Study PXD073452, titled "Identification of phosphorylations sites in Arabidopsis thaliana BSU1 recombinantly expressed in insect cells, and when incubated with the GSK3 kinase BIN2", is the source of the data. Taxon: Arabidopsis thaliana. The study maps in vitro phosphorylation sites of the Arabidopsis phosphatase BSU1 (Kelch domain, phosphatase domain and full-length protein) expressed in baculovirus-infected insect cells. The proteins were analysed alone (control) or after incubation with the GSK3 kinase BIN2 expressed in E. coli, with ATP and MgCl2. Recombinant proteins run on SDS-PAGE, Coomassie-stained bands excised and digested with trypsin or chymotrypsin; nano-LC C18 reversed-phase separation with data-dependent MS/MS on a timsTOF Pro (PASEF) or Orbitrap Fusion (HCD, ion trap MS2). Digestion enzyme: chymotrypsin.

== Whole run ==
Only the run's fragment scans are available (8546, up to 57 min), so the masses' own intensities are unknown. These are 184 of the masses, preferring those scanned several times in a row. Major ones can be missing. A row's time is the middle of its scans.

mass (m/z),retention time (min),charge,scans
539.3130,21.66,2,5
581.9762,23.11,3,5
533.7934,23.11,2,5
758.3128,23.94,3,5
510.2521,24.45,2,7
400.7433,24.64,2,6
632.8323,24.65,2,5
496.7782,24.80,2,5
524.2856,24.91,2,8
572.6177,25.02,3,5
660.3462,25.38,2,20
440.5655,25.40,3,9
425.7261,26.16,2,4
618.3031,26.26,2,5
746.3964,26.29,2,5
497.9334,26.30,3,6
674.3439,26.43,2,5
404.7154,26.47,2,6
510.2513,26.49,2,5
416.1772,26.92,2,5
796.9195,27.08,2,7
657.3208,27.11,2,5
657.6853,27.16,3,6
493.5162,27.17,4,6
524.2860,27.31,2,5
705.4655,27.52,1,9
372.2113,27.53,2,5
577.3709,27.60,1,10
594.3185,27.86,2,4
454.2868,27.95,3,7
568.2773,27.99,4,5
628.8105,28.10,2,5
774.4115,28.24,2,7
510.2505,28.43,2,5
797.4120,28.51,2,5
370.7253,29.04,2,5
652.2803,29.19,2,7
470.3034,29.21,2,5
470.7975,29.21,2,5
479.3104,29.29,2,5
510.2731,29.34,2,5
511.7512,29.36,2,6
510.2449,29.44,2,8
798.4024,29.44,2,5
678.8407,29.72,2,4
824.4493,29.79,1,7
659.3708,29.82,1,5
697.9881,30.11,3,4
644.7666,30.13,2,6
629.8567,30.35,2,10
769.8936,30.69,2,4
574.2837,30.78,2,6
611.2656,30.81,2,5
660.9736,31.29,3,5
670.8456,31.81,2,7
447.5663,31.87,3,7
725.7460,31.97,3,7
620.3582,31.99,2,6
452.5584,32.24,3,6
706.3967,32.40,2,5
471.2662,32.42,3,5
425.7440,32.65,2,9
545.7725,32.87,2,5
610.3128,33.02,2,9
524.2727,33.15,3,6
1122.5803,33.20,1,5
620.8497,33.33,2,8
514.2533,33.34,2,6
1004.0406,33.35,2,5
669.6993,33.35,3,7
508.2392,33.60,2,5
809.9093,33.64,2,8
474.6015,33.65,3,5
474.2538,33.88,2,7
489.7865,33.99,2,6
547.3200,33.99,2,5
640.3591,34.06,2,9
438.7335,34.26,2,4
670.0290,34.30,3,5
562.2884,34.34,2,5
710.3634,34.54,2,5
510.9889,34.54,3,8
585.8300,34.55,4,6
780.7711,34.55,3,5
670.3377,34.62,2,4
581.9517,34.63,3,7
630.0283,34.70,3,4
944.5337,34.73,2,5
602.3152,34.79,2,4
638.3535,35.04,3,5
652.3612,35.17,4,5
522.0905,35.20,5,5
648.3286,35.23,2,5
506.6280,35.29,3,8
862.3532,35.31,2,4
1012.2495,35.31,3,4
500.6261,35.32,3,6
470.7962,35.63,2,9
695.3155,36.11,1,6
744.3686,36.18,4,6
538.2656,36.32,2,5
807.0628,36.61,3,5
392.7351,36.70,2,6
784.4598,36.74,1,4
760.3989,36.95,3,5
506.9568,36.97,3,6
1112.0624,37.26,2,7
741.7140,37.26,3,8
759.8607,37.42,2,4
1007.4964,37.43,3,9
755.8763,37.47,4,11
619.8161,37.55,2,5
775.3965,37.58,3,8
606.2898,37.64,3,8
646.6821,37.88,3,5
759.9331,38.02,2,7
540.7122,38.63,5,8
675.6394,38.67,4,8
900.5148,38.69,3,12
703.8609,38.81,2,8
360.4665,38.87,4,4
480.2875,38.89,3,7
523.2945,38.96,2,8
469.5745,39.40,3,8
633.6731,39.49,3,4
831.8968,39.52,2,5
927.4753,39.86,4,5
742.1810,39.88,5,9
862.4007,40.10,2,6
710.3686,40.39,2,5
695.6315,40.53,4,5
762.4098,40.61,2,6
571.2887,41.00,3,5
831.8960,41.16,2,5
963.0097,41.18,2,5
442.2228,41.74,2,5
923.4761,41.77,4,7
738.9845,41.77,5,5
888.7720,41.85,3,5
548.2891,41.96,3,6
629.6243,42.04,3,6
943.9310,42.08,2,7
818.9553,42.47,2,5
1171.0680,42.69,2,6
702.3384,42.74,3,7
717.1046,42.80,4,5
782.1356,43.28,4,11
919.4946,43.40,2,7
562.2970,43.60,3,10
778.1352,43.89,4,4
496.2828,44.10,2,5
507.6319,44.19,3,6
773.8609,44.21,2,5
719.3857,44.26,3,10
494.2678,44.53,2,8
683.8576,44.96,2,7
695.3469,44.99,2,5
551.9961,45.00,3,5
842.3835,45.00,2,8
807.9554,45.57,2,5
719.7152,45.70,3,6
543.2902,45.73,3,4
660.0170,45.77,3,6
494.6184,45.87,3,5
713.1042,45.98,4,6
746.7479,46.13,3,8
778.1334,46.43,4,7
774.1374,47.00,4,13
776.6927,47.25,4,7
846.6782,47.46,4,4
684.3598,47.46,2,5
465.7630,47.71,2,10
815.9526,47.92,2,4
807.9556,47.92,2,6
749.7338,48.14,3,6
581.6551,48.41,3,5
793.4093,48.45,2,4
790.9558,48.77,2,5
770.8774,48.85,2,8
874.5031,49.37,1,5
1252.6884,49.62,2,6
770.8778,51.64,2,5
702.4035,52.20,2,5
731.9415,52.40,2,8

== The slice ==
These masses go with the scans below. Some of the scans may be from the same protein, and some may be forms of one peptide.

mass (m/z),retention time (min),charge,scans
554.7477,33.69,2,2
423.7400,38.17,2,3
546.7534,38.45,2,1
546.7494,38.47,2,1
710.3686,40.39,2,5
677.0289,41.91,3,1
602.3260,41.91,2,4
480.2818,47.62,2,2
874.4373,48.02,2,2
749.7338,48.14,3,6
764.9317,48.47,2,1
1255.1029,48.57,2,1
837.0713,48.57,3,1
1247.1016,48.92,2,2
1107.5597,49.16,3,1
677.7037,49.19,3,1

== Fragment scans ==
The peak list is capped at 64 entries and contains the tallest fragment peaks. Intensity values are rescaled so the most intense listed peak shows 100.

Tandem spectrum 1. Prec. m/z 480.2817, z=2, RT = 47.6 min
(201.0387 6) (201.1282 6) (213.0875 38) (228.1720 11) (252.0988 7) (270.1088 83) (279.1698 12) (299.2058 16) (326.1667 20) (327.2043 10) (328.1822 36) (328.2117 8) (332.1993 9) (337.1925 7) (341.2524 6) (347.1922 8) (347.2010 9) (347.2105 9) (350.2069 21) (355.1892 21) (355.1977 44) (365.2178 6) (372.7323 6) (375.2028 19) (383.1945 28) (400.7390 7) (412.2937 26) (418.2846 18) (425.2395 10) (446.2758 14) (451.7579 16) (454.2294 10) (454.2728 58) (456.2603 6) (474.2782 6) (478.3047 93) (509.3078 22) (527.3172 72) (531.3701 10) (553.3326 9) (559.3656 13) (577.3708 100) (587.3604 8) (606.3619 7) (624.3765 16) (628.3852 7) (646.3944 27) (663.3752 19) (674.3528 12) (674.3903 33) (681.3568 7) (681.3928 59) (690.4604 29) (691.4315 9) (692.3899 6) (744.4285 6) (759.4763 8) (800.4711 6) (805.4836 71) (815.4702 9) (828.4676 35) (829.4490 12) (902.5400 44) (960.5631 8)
Fragment ions: 279.1698 y2 +FL | 350.2069 y3 +A | 478.3047 y4 +K | 577.3708 y5 +V | 690.4604 y6 +I | 805.4836 y7 +D | 902.5400 y8 +P | 270.1088 b3 +GPD | 383.1945 b4 +I | 681.3928 b7 +VKA | 828.4676 b8 +F | 252.0988 b3-H2O | 663.3752 b7-H2O | 332.1993 b7-H2O++ | 355.1977 a4 | 800.4711 a8 | 213.0875 internal PD | 228.1720 internal VK | 299.2058 internal VKA | 347.2105 internal KAF | 412.2937 internal IVKA | 425.2395 internal PDIV | 446.2758 internal VKAF | 553.3326 internal PDIVK | 624.3765 internal PDIVKA
Suggested sequence: GPDIVKAFL, probability 0.99

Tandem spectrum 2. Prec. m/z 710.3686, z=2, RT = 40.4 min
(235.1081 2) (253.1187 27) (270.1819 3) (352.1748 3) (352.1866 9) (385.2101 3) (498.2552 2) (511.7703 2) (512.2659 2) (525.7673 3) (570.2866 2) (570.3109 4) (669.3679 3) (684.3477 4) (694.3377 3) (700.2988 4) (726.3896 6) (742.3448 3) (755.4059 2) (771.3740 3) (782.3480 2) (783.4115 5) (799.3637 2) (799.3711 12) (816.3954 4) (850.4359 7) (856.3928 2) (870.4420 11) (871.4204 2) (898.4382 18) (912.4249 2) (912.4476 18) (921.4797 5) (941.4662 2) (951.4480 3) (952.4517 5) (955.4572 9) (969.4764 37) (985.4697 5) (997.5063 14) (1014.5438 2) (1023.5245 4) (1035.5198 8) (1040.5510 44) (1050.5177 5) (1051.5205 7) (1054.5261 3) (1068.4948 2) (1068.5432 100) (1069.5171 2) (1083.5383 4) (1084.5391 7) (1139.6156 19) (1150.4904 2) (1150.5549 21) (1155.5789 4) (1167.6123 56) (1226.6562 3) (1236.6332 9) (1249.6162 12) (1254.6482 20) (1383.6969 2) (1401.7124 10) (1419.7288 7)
Fragment ions: 253.1187 y2 +SF | 352.1866 y3 +V | 694.3377 y7 | 850.4359 y8 +R | 921.4797 y9 +A | 1035.5198 y10 +N | 1150.5549 y11 +D | 1249.6162 y12 +V | 270.1819 b3 +GIV | 385.2101 b4 +D | 570.2866 b6 +NA | 726.3896 b7 +R | 783.4115 b8 +G | 912.4476 b9 +E | 969.4764 b10 +G | 1068.5432 b11 +V | 1167.6123 b12 +V | 1254.6482 b13 +S | 235.1081 y2-H2O | 952.4517 b10-NH3 | 1051.5205 b11-NH3 | 525.7673 b11-H2O++ | 1236.6332 b13-H2O | 1040.5510 a11 | 1139.6156 a12 | 1226.6562 a13 | 1419.7288 precursor
Suggested sequence: GIVDNARGEGVVSF, probability 0.99

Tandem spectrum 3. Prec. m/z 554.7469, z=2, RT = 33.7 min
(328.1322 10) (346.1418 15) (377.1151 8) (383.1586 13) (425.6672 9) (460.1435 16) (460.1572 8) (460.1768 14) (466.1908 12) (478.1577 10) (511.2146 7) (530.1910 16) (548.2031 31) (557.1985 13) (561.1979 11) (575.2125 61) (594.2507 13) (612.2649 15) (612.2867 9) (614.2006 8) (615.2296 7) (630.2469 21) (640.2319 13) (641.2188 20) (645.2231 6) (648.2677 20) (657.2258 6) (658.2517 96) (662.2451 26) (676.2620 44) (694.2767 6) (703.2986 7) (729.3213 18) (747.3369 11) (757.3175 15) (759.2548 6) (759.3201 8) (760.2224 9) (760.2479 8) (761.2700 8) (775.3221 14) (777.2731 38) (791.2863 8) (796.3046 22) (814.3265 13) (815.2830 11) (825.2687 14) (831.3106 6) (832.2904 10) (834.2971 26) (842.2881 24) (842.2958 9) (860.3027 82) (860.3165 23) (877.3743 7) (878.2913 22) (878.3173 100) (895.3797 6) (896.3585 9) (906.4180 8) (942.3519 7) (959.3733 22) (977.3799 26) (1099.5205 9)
Fragment ions: 906.4180 y8 | 548.2031 b5 | 662.2451 b6 +N | 777.2731 b7 +D | 878.3173 b8 +T | 977.3799 b9 +V | 383.1586 b4-H2O | 530.1910 b5-H2O | 645.2231 b6-NH3 | 759.2548 b7-H2O | 760.2479 b7-NH3 | 860.3027 b8-H2O | 959.3733 b9-H2O | 328.1322 internal PTM[+15.9949]-H2O | 346.1418 internal PTM[+15.9949] | 377.1151 internal M[+15.9949]ND | 478.1577 internal TM[+15.9949]ND | 575.2125 internal PTM[+15.9949]ND | 676.2620 internal PTM[+15.9949]NDT
Suggested sequence: SDPTM[+15.9949]NDTVL, probability 0.99

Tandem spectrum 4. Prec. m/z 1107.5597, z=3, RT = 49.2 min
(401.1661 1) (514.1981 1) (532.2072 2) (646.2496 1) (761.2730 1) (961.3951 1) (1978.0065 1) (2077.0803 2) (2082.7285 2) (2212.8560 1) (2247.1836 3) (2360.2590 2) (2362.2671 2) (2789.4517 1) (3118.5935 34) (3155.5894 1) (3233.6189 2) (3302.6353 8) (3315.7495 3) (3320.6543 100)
Fragment ions: 1978.0065 y19 | 2077.0803 y20 +V | 2247.1836 y22 +GI | 2360.2590 y23 +L | 2789.4517 y27 | 3118.5935 y30 +PTM | 3233.6189 y31 +D | 401.1661 b4 | 532.2072 b5 +M | 646.2496 b6 +N | 761.2730 b7 +D | 961.3951 b9 +TV | 3155.5894 b31 | 514.1981 b5-H2O | 3320.6543 precursor
Suggested sequence: SDPTMNDTVLGIVDNARGEGVVSFGPDIVKAF, probability 0.90

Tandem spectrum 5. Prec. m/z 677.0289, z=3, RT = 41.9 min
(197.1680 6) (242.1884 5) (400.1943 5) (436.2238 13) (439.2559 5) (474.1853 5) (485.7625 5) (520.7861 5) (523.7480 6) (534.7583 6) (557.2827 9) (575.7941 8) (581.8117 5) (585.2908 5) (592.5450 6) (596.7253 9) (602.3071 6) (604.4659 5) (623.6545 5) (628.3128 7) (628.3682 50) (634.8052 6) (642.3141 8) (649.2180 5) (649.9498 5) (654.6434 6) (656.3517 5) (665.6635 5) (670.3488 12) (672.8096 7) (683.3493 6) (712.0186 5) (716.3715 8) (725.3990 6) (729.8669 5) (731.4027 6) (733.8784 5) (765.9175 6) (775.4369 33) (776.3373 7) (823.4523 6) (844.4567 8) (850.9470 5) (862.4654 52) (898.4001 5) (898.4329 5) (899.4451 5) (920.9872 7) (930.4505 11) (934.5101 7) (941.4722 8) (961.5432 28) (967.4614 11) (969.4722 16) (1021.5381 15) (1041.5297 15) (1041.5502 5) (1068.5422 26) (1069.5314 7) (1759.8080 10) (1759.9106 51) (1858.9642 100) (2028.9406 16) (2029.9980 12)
Against scan 2, the neutral mass is about 609.34 Da heavier. Shared peaks include that scan's b10 and b11. Shifted by that mass: scan 2's y2 to 862.4654 (y8 here), y3 to 961.5432 (y9 here), y11 to 1759.9106 (y17 here), y12 to 1858.9642 (y18 here).
Fragment ions: 628.3682 y6 | 775.4369 y7 +F | 862.4654 y8 +S | 961.5432 y9 +V | 765.9175 y15++ | 1759.9106 y17 +DN | 1858.9642 y18 +V | 969.4722 b10 | 1068.5422 b11 +V | 729.8669 b15++ | 844.4567 y8-H2O | 920.9872 y18-H2O++ | 575.7941 b12-NH3++ | 242.1884 a3 | 400.1943 internal RGEG
Suggested sequence: GIVDNARGEGVVSFGPDIVK, probability 0.90

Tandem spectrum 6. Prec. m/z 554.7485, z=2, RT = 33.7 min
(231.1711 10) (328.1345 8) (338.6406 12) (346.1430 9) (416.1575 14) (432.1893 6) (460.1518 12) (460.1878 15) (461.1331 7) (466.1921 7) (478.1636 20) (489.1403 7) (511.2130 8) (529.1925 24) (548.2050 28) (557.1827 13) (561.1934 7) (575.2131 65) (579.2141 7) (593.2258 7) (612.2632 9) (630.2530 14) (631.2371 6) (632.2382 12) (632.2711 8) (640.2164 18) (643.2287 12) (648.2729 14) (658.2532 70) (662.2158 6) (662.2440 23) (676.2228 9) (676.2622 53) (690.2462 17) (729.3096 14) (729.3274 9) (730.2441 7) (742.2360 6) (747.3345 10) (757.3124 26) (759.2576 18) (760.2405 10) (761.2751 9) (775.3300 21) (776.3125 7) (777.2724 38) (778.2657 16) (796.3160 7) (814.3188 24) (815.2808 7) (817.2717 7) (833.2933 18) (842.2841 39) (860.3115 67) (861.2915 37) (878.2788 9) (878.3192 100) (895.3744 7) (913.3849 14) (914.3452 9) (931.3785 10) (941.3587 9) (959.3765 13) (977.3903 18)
The same precursor as scan 3 and at about the same time. Recurring here: scan 3's b5, b6, b7, b8 and b9.
Fragment ions: 231.1711 y2 +VL | 548.2050 b5 | 662.2440 b6 +N | 777.2724 b7 +D | 878.3192 b8 +T | 977.3903 b9 +V | 759.2576 b7-H2O | 760.2405 b7-NH3 | 814.3188 b8-CH4SO | 860.3115 b8-H2O | 861.2915 b8-NH3 | 913.3849 b9-CH4SO | 959.3765 b9-H2O | 328.1345 internal PTM[+15.9949]-H2O | 346.1430 internal PTM[+15.9949] | 460.1878 internal PTM[+15.9949]N | 478.1636 internal TM[+15.9949]ND | 575.2131 internal PTM[+15.9949]ND | 676.2622 internal PTM[+15.9949]NDT
Suggested sequence: SDPTM[+15.9949]NDTVL, probability 0.99

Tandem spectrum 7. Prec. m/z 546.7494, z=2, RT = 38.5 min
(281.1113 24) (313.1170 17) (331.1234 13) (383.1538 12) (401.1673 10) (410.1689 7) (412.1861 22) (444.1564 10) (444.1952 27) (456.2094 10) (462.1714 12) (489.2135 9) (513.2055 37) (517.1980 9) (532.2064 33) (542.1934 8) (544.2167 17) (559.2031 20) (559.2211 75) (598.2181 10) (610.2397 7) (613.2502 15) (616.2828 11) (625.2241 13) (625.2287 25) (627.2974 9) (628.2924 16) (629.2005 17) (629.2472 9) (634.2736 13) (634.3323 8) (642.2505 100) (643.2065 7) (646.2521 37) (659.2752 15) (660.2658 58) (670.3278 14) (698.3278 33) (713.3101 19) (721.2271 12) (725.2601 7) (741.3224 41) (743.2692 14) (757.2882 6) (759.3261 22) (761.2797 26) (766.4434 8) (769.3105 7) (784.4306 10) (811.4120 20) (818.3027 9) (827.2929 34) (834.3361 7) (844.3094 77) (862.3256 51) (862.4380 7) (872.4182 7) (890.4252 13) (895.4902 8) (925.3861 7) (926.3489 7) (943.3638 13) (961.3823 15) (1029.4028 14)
Relative to scan 3, this peptide measures about 15.99 Da lighter. Shifted by that mass: scan 3's b5 to 532.2064, b6 to 646.2521, b7 to 761.2797, b8 to 862.3256, b9 to 961.3823.
Fragment ions: 890.4252 y8 | 401.1673 b4 | 532.2064 b5 +M | 646.2521 b6 +N | 761.2797 b7 +D | 862.3256 b8 +T | 961.3823 b9 +V | 872.4182 y8-H2O | 383.1538 b4-H2O | 743.2692 b7-H2O | 844.3094 b8-H2O | 834.3361 a8 | 313.1170 internal NDT-H2O | 331.1234 internal NDT | 444.1952 internal PTMN | 559.2211 internal PTMND | 660.2658 internal PTMNDT
Suggested sequence: SDPTMNDTVL, probability 0.99

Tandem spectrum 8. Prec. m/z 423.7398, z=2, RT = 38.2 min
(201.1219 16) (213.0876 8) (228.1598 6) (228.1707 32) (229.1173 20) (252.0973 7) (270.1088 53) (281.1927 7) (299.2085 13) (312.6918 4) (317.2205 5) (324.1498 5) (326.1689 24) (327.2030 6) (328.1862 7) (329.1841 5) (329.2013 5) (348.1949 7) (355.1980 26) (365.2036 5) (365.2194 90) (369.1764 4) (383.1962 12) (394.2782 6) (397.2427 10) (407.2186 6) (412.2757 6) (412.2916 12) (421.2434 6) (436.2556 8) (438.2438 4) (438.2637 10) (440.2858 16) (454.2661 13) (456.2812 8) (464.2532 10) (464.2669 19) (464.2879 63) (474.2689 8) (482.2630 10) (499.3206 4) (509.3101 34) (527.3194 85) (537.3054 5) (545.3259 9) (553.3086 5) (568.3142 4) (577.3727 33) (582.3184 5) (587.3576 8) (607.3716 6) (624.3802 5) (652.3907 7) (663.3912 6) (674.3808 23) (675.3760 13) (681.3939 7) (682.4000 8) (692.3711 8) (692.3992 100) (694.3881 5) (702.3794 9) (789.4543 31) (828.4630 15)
Relative to scan 1, the neutral mass is about 113.08 Da lighter. Recurring here: scan 1's b3, b4 and b7. Moved by the same mass: that scan's y4 to 365.2194 (y3 here), y5 to 464.2879 (y4 here), y6 to 577.3727 (y5 here), y7 to 692.3992 (y6 here), y8 to 789.4543 (y7 here).
Fragment ions: 365.2194 y3 +KAF | 464.2879 y4 +V | 577.3727 y5 +I | 692.3992 y6 +D | 789.4543 y7 +P | 270.1088 b3 +GPD | 383.1962 b4 +I | 482.2630 b5 +V | 681.3939 b7 +KA | 348.1949 y3-NH3 | 675.3760 y6-NH3 | 252.0973 b3-H2O | 464.2532 b5-H2O | 663.3912 b7-H2O | 355.1980 a4 | 454.2661 a5 | 201.1219 internal DI-CO | 213.0876 internal PD | 228.1707 internal VK | 229.1173 internal DI | 299.2085 internal VKA | 328.1862 internal DIV | 412.2916 internal IVKA | 456.2812 internal DIVK
Suggested sequence: GPDIVKAF, probability 0.99

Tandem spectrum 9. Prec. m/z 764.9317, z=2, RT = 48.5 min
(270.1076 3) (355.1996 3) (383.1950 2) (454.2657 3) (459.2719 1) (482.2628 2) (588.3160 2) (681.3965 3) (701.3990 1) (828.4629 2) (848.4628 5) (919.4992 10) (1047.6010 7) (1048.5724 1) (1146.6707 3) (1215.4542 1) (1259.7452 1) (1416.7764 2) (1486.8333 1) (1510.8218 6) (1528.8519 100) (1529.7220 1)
Relative to scan 1, this peptide measures about 569.30 Da heavier. Recurring here: that scan's b3, b4, b7 and b8. Moved by the same mass: scan 1's y2 to 848.4628 (y7 here), y3 to 919.4992 (y8 here), y4 to 1047.6010 (y9 here), y5 to 1146.6707 (y10 here), y6 to 1259.7452 (y11 here).
Fragment ions: 459.2719 y4 | 588.3160 y5 +E | 701.3990 y6 +L | 848.4628 y7 +F | 919.4992 y8 +A | 1047.6010 y9 +K | 1146.6707 y10 +V | 1259.7452 y11 +I | 270.1076 b3 +GPD | 383.1950 b4 +I | 482.2628 b5 +V | 681.3965 b7 +KA | 828.4629 b8 +F | 355.1996 a4 | 454.2657 a5 | 1528.8519 precursor
Suggested sequence: GPDIVKAFLERNGL, probability 0.99

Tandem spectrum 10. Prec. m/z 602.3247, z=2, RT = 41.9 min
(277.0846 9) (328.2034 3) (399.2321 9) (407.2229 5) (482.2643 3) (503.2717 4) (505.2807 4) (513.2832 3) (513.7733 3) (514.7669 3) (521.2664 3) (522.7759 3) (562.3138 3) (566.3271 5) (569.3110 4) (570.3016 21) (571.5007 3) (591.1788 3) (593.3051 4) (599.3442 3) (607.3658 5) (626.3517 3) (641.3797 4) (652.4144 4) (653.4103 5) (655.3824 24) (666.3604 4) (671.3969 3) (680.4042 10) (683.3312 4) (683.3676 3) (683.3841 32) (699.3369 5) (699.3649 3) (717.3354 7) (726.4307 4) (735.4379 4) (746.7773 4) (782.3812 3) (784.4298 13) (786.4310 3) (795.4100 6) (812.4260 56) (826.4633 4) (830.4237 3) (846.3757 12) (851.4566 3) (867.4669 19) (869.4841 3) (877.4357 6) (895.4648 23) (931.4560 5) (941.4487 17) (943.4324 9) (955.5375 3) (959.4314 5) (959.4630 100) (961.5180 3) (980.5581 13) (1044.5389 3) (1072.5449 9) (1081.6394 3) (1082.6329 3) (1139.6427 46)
Fragment ions: 521.2664 y4 | 961.5180 y8 | 399.2321 b3 +LER | 513.2832 b4 +N | 570.3016 b5 +G | 683.3841 b6 +L | 812.4260 b7 +E | 959.4630 b8 +M[+15.9949] | 1072.5449 b9 +I | 666.3604 b6-NH3 | 795.4100 b7-NH3 | 895.4648 b8-CH4SO | 941.4487 b8-H2O | 784.4298 a7 | 277.0846 internal EM[+15.9949]
Suggested sequence: LERNGLEM[+15.9949]IL, probability 0.99

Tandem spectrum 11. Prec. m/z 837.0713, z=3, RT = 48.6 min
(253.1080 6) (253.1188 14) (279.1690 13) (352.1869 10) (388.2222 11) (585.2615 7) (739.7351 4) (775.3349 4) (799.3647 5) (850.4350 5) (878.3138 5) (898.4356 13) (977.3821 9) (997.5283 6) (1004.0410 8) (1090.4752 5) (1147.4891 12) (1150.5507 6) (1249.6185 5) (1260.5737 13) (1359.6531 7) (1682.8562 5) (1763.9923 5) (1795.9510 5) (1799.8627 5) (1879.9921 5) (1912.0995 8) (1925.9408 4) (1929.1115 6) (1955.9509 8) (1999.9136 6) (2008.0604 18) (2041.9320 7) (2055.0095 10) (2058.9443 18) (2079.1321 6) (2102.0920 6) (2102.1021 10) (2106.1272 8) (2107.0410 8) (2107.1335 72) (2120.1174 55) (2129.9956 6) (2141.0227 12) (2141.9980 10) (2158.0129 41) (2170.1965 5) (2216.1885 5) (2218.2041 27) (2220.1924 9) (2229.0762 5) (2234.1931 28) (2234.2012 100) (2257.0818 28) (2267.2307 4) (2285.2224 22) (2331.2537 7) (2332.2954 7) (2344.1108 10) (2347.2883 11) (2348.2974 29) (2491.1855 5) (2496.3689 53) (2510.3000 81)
Against scan 2, the neutral mass is about 1089.47 Da heavier. Shared peaks include scan 2's y2, y3, y8, y11 and y12. Shifted by that mass: that scan's b3 to 1359.6531 (b13 here), b10 to 2058.9443 (b20 here), b11 to 2158.0129 (b21 here), b12 to 2257.0818 (b22 here), b13 to 2344.1108 (b23 here).
Fragment ions: 253.1188 y2 +SF | 352.1869 y3 +V | 850.4350 y8 | 1150.5507 y11 +DNA | 1249.6185 y12 +V | 878.3138 b8 | 977.3821 b9 +V | 1090.4752 b10 +L | 1147.4891 b11 +G | 1260.5737 b12 +I | 1359.6531 b13 +V | 2058.9443 b20 | 2158.0129 b21 +V | 2257.0818 b22 +V | 2344.1108 b23 +S | 2041.9320 b20-NH3 | 2229.0762 a22
Suggested sequence: SDPTM[+15.9949]NDTVLGIVDNARGEGVVSF, probability 0.90

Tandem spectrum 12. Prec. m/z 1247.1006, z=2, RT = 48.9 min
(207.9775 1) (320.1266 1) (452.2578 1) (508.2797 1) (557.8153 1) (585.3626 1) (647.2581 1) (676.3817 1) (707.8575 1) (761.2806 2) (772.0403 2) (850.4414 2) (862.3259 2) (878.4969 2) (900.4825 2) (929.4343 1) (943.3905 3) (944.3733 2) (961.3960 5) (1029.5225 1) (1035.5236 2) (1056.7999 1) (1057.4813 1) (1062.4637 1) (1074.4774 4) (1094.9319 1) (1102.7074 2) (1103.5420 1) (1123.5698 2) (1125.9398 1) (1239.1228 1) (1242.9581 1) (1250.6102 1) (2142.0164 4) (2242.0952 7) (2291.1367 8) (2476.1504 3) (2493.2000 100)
Against scan 11, the neutral mass is about 16.01 Da lighter. Recurring here: that scan's y8. Shifted by that mass: that scan's b8 to 862.3259, b9 to 961.3960, b10 to 1074.4774, b21 to 2142.0164.
Fragment ions: 508.2797 y5 | 850.4414 y8 +RGE | 1035.5236 y10 +NA | 2291.1367 y22 | 761.2806 b7 | 862.3259 b8 +T | 961.3960 b9 +V | 1074.4774 b10 +L | 2142.0164 b21 | 943.3905 b9-H2O | 944.3733 b9-NH3 | 2493.2000 precursor
Suggested sequence: SDPTMNDTVLGIVDNARGEGVVSF, probability 0.90

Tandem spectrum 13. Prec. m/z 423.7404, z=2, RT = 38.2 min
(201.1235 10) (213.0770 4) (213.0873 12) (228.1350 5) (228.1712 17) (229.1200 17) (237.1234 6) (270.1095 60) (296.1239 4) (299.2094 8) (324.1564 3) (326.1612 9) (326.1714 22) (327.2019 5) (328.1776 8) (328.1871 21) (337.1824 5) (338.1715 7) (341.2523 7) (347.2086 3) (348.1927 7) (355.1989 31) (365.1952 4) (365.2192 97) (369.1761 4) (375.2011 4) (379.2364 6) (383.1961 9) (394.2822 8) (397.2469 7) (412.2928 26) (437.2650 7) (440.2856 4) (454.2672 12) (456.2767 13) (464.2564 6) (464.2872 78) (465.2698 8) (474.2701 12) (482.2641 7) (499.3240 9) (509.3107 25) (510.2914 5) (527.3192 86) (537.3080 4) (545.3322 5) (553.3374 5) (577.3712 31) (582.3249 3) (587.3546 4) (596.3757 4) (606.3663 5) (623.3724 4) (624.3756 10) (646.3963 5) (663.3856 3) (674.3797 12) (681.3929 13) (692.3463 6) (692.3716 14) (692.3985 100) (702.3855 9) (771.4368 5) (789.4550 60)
The same precursor as scan 8 and at about the same time. The peaks in common include scan 8's b4, b5, b7, y3, y4, y5, y6 and y7.
Fragment ions: 237.1234 y2 +AF | 365.2192 y3 +K | 464.2872 y4 +V | 577.3712 y5 +I | 692.3985 y6 +D | 789.4550 y7 +P | 270.1095 b3 +GPD | 383.1961 b4 +I | 482.2641 b5 +V | 681.3929 b7 +KA | 347.2086 y3-H2O | 348.1927 y3-NH3 | 771.4368 y7-H2O | 464.2564 b5-H2O | 663.3856 b7-H2O | 355.1989 a4 | 454.2672 a5 | 201.1235 internal DI-CO | 213.0873 internal PD | 228.1712 internal VK | 229.1200 internal DI | 299.2094 internal VKA | 326.1714 internal PDI | 328.1871 internal DIV | 341.2523 internal IVK | 412.2928 internal IVKA | 553.3374 internal PDIVK | 624.3756 internal PDIVKA
Suggested sequence: GPDIVKAF, probability 0.99

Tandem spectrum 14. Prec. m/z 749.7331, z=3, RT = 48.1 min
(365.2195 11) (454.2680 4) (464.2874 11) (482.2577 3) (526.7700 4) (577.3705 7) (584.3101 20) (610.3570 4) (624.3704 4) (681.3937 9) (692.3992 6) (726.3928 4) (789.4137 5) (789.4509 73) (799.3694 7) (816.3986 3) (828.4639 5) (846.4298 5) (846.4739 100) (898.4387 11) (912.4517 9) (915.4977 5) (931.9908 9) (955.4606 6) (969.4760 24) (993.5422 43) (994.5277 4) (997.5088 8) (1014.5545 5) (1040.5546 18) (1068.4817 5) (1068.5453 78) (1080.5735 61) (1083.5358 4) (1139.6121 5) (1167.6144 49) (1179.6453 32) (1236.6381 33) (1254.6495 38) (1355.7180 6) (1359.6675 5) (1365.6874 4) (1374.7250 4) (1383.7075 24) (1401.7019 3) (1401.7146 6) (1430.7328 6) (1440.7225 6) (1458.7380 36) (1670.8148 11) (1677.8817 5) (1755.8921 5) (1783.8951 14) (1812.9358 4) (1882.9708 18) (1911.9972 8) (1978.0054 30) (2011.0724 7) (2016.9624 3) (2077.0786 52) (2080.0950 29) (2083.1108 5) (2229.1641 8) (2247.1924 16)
Relative to scan 5, this peptide measures about 218.11 Da heavier. The peaks in common include scan 5's b10 and b11. Shifted by that mass: that scan's y6 to 846.4739 (y8 here), y7 to 993.5422 (y9 here), y8 to 1080.5735 (y10 here), y9 to 1179.6453 (y11 here), y17 to 1978.0054 (y19 here).
Fragment ions: 365.2195 y3 +KAF | 464.2874 y4 +V | 577.3705 y5 +I | 692.3992 y6 +D | 789.4509 y7 +P | 846.4739 y8 +G | 993.5422 y9 +F | 1080.5735 y10 +S | 1179.6453 y11 +V | 931.9908 y18++ | 1978.0054 y19 +D | 2077.0786 y20 +V | 726.3928 b7 | 912.4517 b9 +GE | 969.4760 b10 +G | 1068.5453 b11 +V | 1167.6144 b12 +V | 584.3101 b12++ | 1254.6495 b13 +S | 1401.7146 b14 +F | 1458.7380 b15 +G | 1670.8148 b17 +PD | 1783.8951 b18 +I | 1882.9708 b19 +V | 2011.0724 b20 +K | 828.4639 y8-H2O | 1236.6381 b13-H2O | 1383.7075 b14-H2O | 1440.7225 b15-H2O | 1040.5546 a11 | 1139.6121 a12 | 1430.7328 a15 | 2247.1924 precursor | 624.3704 internal PDIVKA
Suggested sequence: GIVDNARGEGVVSFGPDIVKAF, probability 0.99

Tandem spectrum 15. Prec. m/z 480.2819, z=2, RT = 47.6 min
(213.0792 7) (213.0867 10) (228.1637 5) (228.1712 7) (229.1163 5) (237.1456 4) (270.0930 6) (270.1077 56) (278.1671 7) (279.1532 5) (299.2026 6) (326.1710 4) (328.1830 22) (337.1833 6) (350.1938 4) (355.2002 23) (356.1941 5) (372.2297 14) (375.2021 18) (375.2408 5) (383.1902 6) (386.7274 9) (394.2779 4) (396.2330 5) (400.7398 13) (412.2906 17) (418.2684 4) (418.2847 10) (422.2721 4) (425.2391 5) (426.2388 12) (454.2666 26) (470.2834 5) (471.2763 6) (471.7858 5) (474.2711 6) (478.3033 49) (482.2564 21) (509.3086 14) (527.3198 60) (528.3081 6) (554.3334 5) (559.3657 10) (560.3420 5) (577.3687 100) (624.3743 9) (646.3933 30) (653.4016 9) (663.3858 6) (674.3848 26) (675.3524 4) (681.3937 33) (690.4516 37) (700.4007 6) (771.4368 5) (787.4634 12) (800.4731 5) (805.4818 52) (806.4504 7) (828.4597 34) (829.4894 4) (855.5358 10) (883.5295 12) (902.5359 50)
Same precursor as scan 1 and at about the same time. Shared peaks include scan 1's b4, b7, b8, y4, y5, y6, y7 and y8.
Fragment ions: 478.3033 y4 | 577.3687 y5 +V | 690.4516 y6 +I | 805.4818 y7 +D | 902.5359 y8 +P | 270.1077 b3 +GPD | 383.1902 b4 +I | 482.2564 b5 +V | 681.3937 b7 +KA | 828.4597 b8 +F | 560.3420 y5-NH3 | 787.4634 y7-H2O | 663.3858 b7-H2O | 454.2666 a5 | 471.2763 precursor-H2O++ | 213.0867 internal PD | 228.1712 internal VK | 229.1163 internal DI | 326.1710 internal PDI | 328.1830 internal DIV | 412.2906 internal IVKA | 425.2391 internal PDIV | 624.3743 internal PDIVKA
Suggested sequence: GPDIVKAFL, probability 0.99

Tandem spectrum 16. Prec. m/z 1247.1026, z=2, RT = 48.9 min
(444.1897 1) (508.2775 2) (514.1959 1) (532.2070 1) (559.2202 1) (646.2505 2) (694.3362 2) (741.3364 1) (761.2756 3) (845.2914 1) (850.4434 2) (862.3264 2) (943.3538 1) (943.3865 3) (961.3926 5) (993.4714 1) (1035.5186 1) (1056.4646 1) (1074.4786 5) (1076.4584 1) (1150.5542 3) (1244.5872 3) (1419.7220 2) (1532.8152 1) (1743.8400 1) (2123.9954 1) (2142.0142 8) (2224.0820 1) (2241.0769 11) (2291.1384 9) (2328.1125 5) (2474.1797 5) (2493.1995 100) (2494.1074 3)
Same precursor as scan 12 and at about the same time. The peaks in common include that scan's b8, b9, b10, b21, y5, y8, y10 and y22.
Fragment ions: 508.2775 y5 | 694.3362 y7 +GE | 850.4434 y8 +R | 1035.5186 y10 +NA | 1150.5542 y11 +D | 1419.7220 y14 +GIV | 1532.8152 y15 +L | 2291.1384 y22 | 532.2070 b5 | 646.2505 b6 +N | 761.2756 b7 +D | 862.3264 b8 +T | 961.3926 b9 +V | 1074.4786 b10 +L | 1244.5872 b12 +GI | 993.4714 b19++ | 2142.0142 b21 +GV | 2241.0769 b22 +V | 2328.1125 b23 +S | 514.1959 b5-H2O | 845.2914 b8-NH3 | 943.3865 b9-H2O | 1056.4646 b10-H2O | 2123.9954 b21-H2O | 2493.1995 precursor | 444.1897 internal PTMN | 559.2202 internal PTMND
Suggested sequence: SDPTMNDTVLGIVDNARGEGVVSF, probability 0.99

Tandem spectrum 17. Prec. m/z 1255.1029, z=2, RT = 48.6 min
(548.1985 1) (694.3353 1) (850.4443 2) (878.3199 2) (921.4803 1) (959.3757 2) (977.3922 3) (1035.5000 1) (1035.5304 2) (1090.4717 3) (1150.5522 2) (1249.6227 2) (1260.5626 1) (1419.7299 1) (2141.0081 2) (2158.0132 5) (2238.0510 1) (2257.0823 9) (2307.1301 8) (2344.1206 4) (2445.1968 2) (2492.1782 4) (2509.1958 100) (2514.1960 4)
Same neutral mass as scan 11, in a different charge state and at about the same time. Shared peaks include that scan's b9, b10, b21, b22, b23, y8, y11 and y12.
Fragment ions: 694.3353 y7 | 850.4443 y8 +R | 921.4803 y9 +A | 1035.5304 y10 +N | 1150.5522 y11 +D | 1249.6227 y12 +V | 1419.7299 y14 +GI | 2307.1301 y22 | 548.1985 b5 | 878.3199 b8 +NDT | 977.3922 b9 +V | 1090.4717 b10 +L | 2158.0132 b21 | 2257.0823 b22 +V | 2344.1206 b23 +S | 959.3757 b9-H2O | 2141.0081 b21-NH3 | 2509.1958 precursor
Suggested sequence: SDPTM[+15.9949]NDTVLGIVDNARGEGVVSF, probability 0.99

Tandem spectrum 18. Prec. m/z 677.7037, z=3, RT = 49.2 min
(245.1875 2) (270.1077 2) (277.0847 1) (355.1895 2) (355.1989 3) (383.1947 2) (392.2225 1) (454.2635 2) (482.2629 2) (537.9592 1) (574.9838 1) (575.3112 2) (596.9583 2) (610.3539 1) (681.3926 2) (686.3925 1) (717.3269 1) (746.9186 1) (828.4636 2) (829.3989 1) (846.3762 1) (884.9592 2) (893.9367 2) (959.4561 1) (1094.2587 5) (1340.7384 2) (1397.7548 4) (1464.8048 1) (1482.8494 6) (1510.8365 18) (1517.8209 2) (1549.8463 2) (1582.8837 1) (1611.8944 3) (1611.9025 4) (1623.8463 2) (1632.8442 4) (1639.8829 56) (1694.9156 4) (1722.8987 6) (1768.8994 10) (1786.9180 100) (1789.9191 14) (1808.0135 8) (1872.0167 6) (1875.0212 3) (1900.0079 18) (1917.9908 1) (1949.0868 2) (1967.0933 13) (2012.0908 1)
Relative to scan 10, this peptide measures about 827.45 Da heavier. Moved by the same mass: that scan's b4 to 1340.7384 (b12 here), b5 to 1397.7548 (b13 here), b6 to 1510.8365 (b14 here), b7 to 1639.8829 (b15 here), b8 to 1786.9180 (b16 here).
Fragment ions: 245.1875 y2 +IL | 392.2225 y3 +M[+15.9949] | 1549.8463 y13 | 270.1077 b3 +GPD | 383.1947 b4 +I | 482.2629 b5 +V | 610.3539 b6 +K | 681.3926 b7 +A | 828.4636 b8 +F | 1340.7384 b12 | 1397.7548 b13 +G | 1510.8365 b14 +L | 1639.8829 b15 +E | 1786.9180 b16 +M[+15.9949] | 1900.0079 b17 +I | 746.9186 b14-H2O++ | 1768.8994 b16-H2O | 884.9592 b16-H2O++ | 355.1989 a4 | 454.2635 a5 | 1482.8494 a14 | 1611.8944 a15 | 1872.0167 a17 | 277.0847 internal EM[+15.9949]
Suggested sequence: GPDIVKAFLERNGLEM[+15.9949]IL, probability 0.99

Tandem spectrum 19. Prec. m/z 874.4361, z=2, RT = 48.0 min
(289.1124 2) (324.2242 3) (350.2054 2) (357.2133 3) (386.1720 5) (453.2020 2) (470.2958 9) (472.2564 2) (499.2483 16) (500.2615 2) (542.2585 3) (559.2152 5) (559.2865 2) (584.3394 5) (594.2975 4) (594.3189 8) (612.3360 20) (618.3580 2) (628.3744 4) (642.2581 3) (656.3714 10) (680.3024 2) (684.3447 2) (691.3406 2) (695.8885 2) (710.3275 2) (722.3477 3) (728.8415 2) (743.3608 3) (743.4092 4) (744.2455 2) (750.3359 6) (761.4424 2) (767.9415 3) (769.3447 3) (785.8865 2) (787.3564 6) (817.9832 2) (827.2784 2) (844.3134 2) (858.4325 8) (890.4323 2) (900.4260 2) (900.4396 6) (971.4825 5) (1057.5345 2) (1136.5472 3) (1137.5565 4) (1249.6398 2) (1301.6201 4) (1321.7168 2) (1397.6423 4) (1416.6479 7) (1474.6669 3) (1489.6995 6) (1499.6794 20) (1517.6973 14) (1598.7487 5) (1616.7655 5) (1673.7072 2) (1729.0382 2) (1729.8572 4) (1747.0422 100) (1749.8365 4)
Compared with scan 7, this peptide measures about 655.37 Da heavier. Shared peaks include scan 7's y8. Moved by the same mass: that scan's b6 to 1301.6201 (b11 here), b7 to 1416.6479 (b12 here), b8 to 1517.6973 (b13 here), b9 to 1616.7655 (b14 here).
Fragment ions: 890.4323 y8 | 357.2133 b3 +KDI | 470.2958 b4 +L | 656.3714 b5 +W | 743.4092 b6 +S | 858.4325 b7 +D | 594.2975 b10++ +PTM | 1301.6201 b11 +N | 1416.6479 b12 +D | 1517.6973 b13 +T | 1616.7655 b14 +V | 1499.6794 b13-H2O | 1598.7487 b14-H2O | 1489.6995 a13 | 559.2152 internal PTMND
Suggested sequence: KDILWSDPTMNDTVL, probability 0.99

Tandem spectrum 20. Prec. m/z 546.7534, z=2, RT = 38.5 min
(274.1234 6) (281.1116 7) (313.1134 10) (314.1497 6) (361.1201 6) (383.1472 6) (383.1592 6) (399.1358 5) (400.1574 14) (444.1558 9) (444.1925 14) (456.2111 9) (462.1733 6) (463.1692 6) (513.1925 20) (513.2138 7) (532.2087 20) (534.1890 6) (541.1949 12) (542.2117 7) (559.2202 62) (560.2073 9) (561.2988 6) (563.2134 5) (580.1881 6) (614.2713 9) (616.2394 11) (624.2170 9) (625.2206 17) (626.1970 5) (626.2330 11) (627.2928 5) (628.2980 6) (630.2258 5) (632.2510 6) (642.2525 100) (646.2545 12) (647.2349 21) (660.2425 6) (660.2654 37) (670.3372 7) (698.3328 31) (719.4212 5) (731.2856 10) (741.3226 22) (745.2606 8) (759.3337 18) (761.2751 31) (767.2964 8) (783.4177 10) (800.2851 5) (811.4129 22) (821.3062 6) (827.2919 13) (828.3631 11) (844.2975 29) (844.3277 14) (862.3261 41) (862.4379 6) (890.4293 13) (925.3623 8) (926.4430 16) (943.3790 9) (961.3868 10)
The same precursor as scan 7 and at about the same time. The peaks in common include that scan's b5, b6, b7, b8, b9 and y8.
Fragment ions: 561.2988 y5 | 890.4293 y8 +PTM | 532.2087 b5 | 646.2545 b6 +N | 761.2751 b7 +D | 862.3261 b8 +T | 961.3868 b9 +V | 383.1592 b4-H2O | 844.3277 b8-H2O | 943.3790 b9-H2O
Suggested sequence: SDPTMNDTVL, probability 0.90

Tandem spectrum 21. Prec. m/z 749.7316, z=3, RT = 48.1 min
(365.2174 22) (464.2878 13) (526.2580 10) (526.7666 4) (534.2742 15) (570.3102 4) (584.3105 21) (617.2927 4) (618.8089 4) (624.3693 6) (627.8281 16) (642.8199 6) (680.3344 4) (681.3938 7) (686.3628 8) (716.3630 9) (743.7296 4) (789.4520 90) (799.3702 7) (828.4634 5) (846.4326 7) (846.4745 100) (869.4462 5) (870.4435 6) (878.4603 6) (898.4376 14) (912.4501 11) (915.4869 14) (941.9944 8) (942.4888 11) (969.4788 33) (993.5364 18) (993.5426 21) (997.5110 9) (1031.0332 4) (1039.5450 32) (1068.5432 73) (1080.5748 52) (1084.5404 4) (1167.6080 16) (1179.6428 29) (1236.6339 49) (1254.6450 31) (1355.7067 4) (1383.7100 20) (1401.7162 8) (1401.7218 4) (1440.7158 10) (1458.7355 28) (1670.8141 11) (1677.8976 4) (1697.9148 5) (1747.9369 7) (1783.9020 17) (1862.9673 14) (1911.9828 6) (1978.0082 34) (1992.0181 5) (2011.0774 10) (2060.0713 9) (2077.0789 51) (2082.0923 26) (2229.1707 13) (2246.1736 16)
Same precursor as scan 14 and at about the same time. Shared peaks include that scan's y4, y7, y8, y9, y10, y11, y19 and y20.
Fragment ions: 365.2174 y3 +KAF | 464.2878 y4 +V | 789.4520 y7 +PDI | 846.4745 y8 +G | 993.5426 y9 +F | 1080.5748 y10 +S | 1179.6428 y11 +V | 1677.8976 y16 | 1862.9673 y18 +NA | 1978.0082 y19 +D | 2077.0789 y20 +V | 912.4501 b9 | 969.4788 b10 +G | 1068.5432 b11 +V | 1167.6080 b12 +V | 584.3105 b12++ | 1254.6450 b13 +S | 627.8281 b13++ | 1401.7162 b14 +F | 1458.7355 b15 +G | 1670.8141 b17 +PD | 1783.9020 b18 +I | 941.9944 b19++ +V | 2011.0774 b20 +K | 2082.0923 b21 +A | 828.4634 y8-H2O | 526.2580 b11-NH3++ | 1236.6339 b13-H2O | 1383.7100 b14-H2O | 1440.7158 b15-H2O | 743.7296 precursor-H2O+++ | 624.3693 internal PDIVKA | 942.4888 b19++ 13C
Suggested sequence: GIVDNARGEGVVSFGPDIVKAF, probability 0.99

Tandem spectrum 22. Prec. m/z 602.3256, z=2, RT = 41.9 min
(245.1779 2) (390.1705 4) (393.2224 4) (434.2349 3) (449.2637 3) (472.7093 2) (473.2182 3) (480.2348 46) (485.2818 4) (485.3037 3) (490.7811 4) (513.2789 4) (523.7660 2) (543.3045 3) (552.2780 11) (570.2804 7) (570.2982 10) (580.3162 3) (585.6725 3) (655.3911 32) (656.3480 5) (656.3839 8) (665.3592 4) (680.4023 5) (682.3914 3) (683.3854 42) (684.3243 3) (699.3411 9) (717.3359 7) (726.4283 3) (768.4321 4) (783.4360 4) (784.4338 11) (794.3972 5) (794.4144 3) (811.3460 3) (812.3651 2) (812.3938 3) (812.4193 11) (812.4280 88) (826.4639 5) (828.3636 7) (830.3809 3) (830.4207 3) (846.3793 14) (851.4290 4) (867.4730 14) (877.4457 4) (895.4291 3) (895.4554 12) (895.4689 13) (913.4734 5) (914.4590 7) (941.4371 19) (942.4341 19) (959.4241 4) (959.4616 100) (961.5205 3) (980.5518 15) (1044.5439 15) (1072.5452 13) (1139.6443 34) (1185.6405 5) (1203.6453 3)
The same precursor as scan 10 and at about the same time. The peaks in common include that scan's b4, b5, b6, b7, b8, b9 and y8.
Fragment ions: 961.5205 y8 | 513.2789 b4 | 570.2982 b5 +G | 683.3854 b6 +L | 812.4280 b7 +E | 959.4616 b8 +M[+15.9949] | 480.2348 b8++ | 1072.5452 b9 +I | 794.4144 b7-H2O | 895.4689 b8-CH4SO | 942.4341 b8-NH3 | 485.2818 a4 | 655.3911 a6 | 784.4338 a7 | 1203.6453 precursor | 390.1705 internal LEM[+15.9949]
Suggested sequence: LERNGLEM[+15.9949]IL, probability 0.99

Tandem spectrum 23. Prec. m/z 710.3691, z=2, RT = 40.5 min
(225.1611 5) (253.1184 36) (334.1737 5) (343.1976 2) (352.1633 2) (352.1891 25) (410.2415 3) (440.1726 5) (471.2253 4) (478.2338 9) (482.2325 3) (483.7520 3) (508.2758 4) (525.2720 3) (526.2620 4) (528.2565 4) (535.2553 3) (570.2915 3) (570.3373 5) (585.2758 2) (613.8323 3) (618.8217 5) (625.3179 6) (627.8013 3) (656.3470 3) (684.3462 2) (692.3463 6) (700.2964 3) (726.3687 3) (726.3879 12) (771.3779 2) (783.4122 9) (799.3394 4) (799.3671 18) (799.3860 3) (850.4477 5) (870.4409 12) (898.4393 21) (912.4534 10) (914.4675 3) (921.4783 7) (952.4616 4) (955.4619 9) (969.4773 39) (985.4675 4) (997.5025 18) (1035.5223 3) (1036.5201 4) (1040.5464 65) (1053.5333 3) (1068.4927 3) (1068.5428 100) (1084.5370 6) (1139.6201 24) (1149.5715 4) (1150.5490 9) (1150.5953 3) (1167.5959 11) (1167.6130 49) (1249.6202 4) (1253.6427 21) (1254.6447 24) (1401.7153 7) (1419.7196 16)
Same precursor as scan 2 and at about the same time. The peaks in common include scan 2's b13, y2, y3, y8, y9, y10, y11 and y12.
Fragment ions: 253.1184 y2 +SF | 352.1891 y3 +V | 508.2758 y5 +GV | 850.4477 y8 +RGE | 921.4783 y9 +A | 1035.5223 y10 +N | 1150.5490 y11 +D | 1249.6202 y12 +V | 625.3179 y12++ | 570.2915 b6 | 726.3879 b7 +R | 783.4122 b8 +G | 912.4534 b9 +E | 969.4773 b10 +G | 1068.5428 b11 +V | 1167.6130 b12 +V | 1254.6447 b13 +S | 334.1737 y3-H2O | 526.2620 b11-NH3++ | 1150.5953 b12-NH3 | 618.8217 b13-H2O++ | 1040.5464 a11 | 1139.6201 a12 | 1419.7196 precursor | 343.1976 internal GVVS | 1036.5201 y10 13C
Suggested sequence: GIVDNARGEGVVSF, probability 0.99

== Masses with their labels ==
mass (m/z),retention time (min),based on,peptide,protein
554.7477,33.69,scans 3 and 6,SDPTM[+15.9949]NDTVL,BSU1
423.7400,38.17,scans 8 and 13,GPDIVKAF,BSU1
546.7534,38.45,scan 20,SDPTMNDTVL,BSU1
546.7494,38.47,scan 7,SDPTMNDTVL,BSU1
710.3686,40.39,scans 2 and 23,GIVDNARGEGVVSF,BSU1
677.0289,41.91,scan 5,GIVDNARGEGVVSFGPDIVK,BSU1
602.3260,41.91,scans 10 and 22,LERNGLEM[+15.9949]IL,BSU1
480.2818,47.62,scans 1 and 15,GPDIVKAFL,BSU1
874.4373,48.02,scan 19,KDILWSDPTMNDTVL,BSU1
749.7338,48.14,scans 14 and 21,GIVDNARGEGVVSFGPDIVKAF,BSU1
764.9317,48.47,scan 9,GPDIVKAFLERNGL,BSU1
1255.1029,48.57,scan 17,SDPTM[+15.9949]NDTVLGIVDNARGEGVVSF,BSU1
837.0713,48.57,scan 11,SDPTM[+15.9949]NDTVLGIVDNARGEGVVSF,BSU1
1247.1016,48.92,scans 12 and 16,SDPTMNDTVLGIVDNARGEGVVSF,BSU1
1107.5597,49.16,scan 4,SDPTMNDTVLGIVDNARGEGVVSFGPDIVKAF,BSU1
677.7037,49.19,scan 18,GPDIVKAFLERNGLEM[+15.9949]IL,BSU1

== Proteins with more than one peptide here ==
- Scans 1, 2, 3, 4, 5, 6, 7, 8, 9, 10, 11, 12, 13, 14, 15, 16, 17, 18, 19, 20, 21, 22 and 23: 12 peptides of Serine/threonine-protein phosphatase BSU1 (BSU1, Q9LR78). These scans cover residues 658-704 of its 793 residues.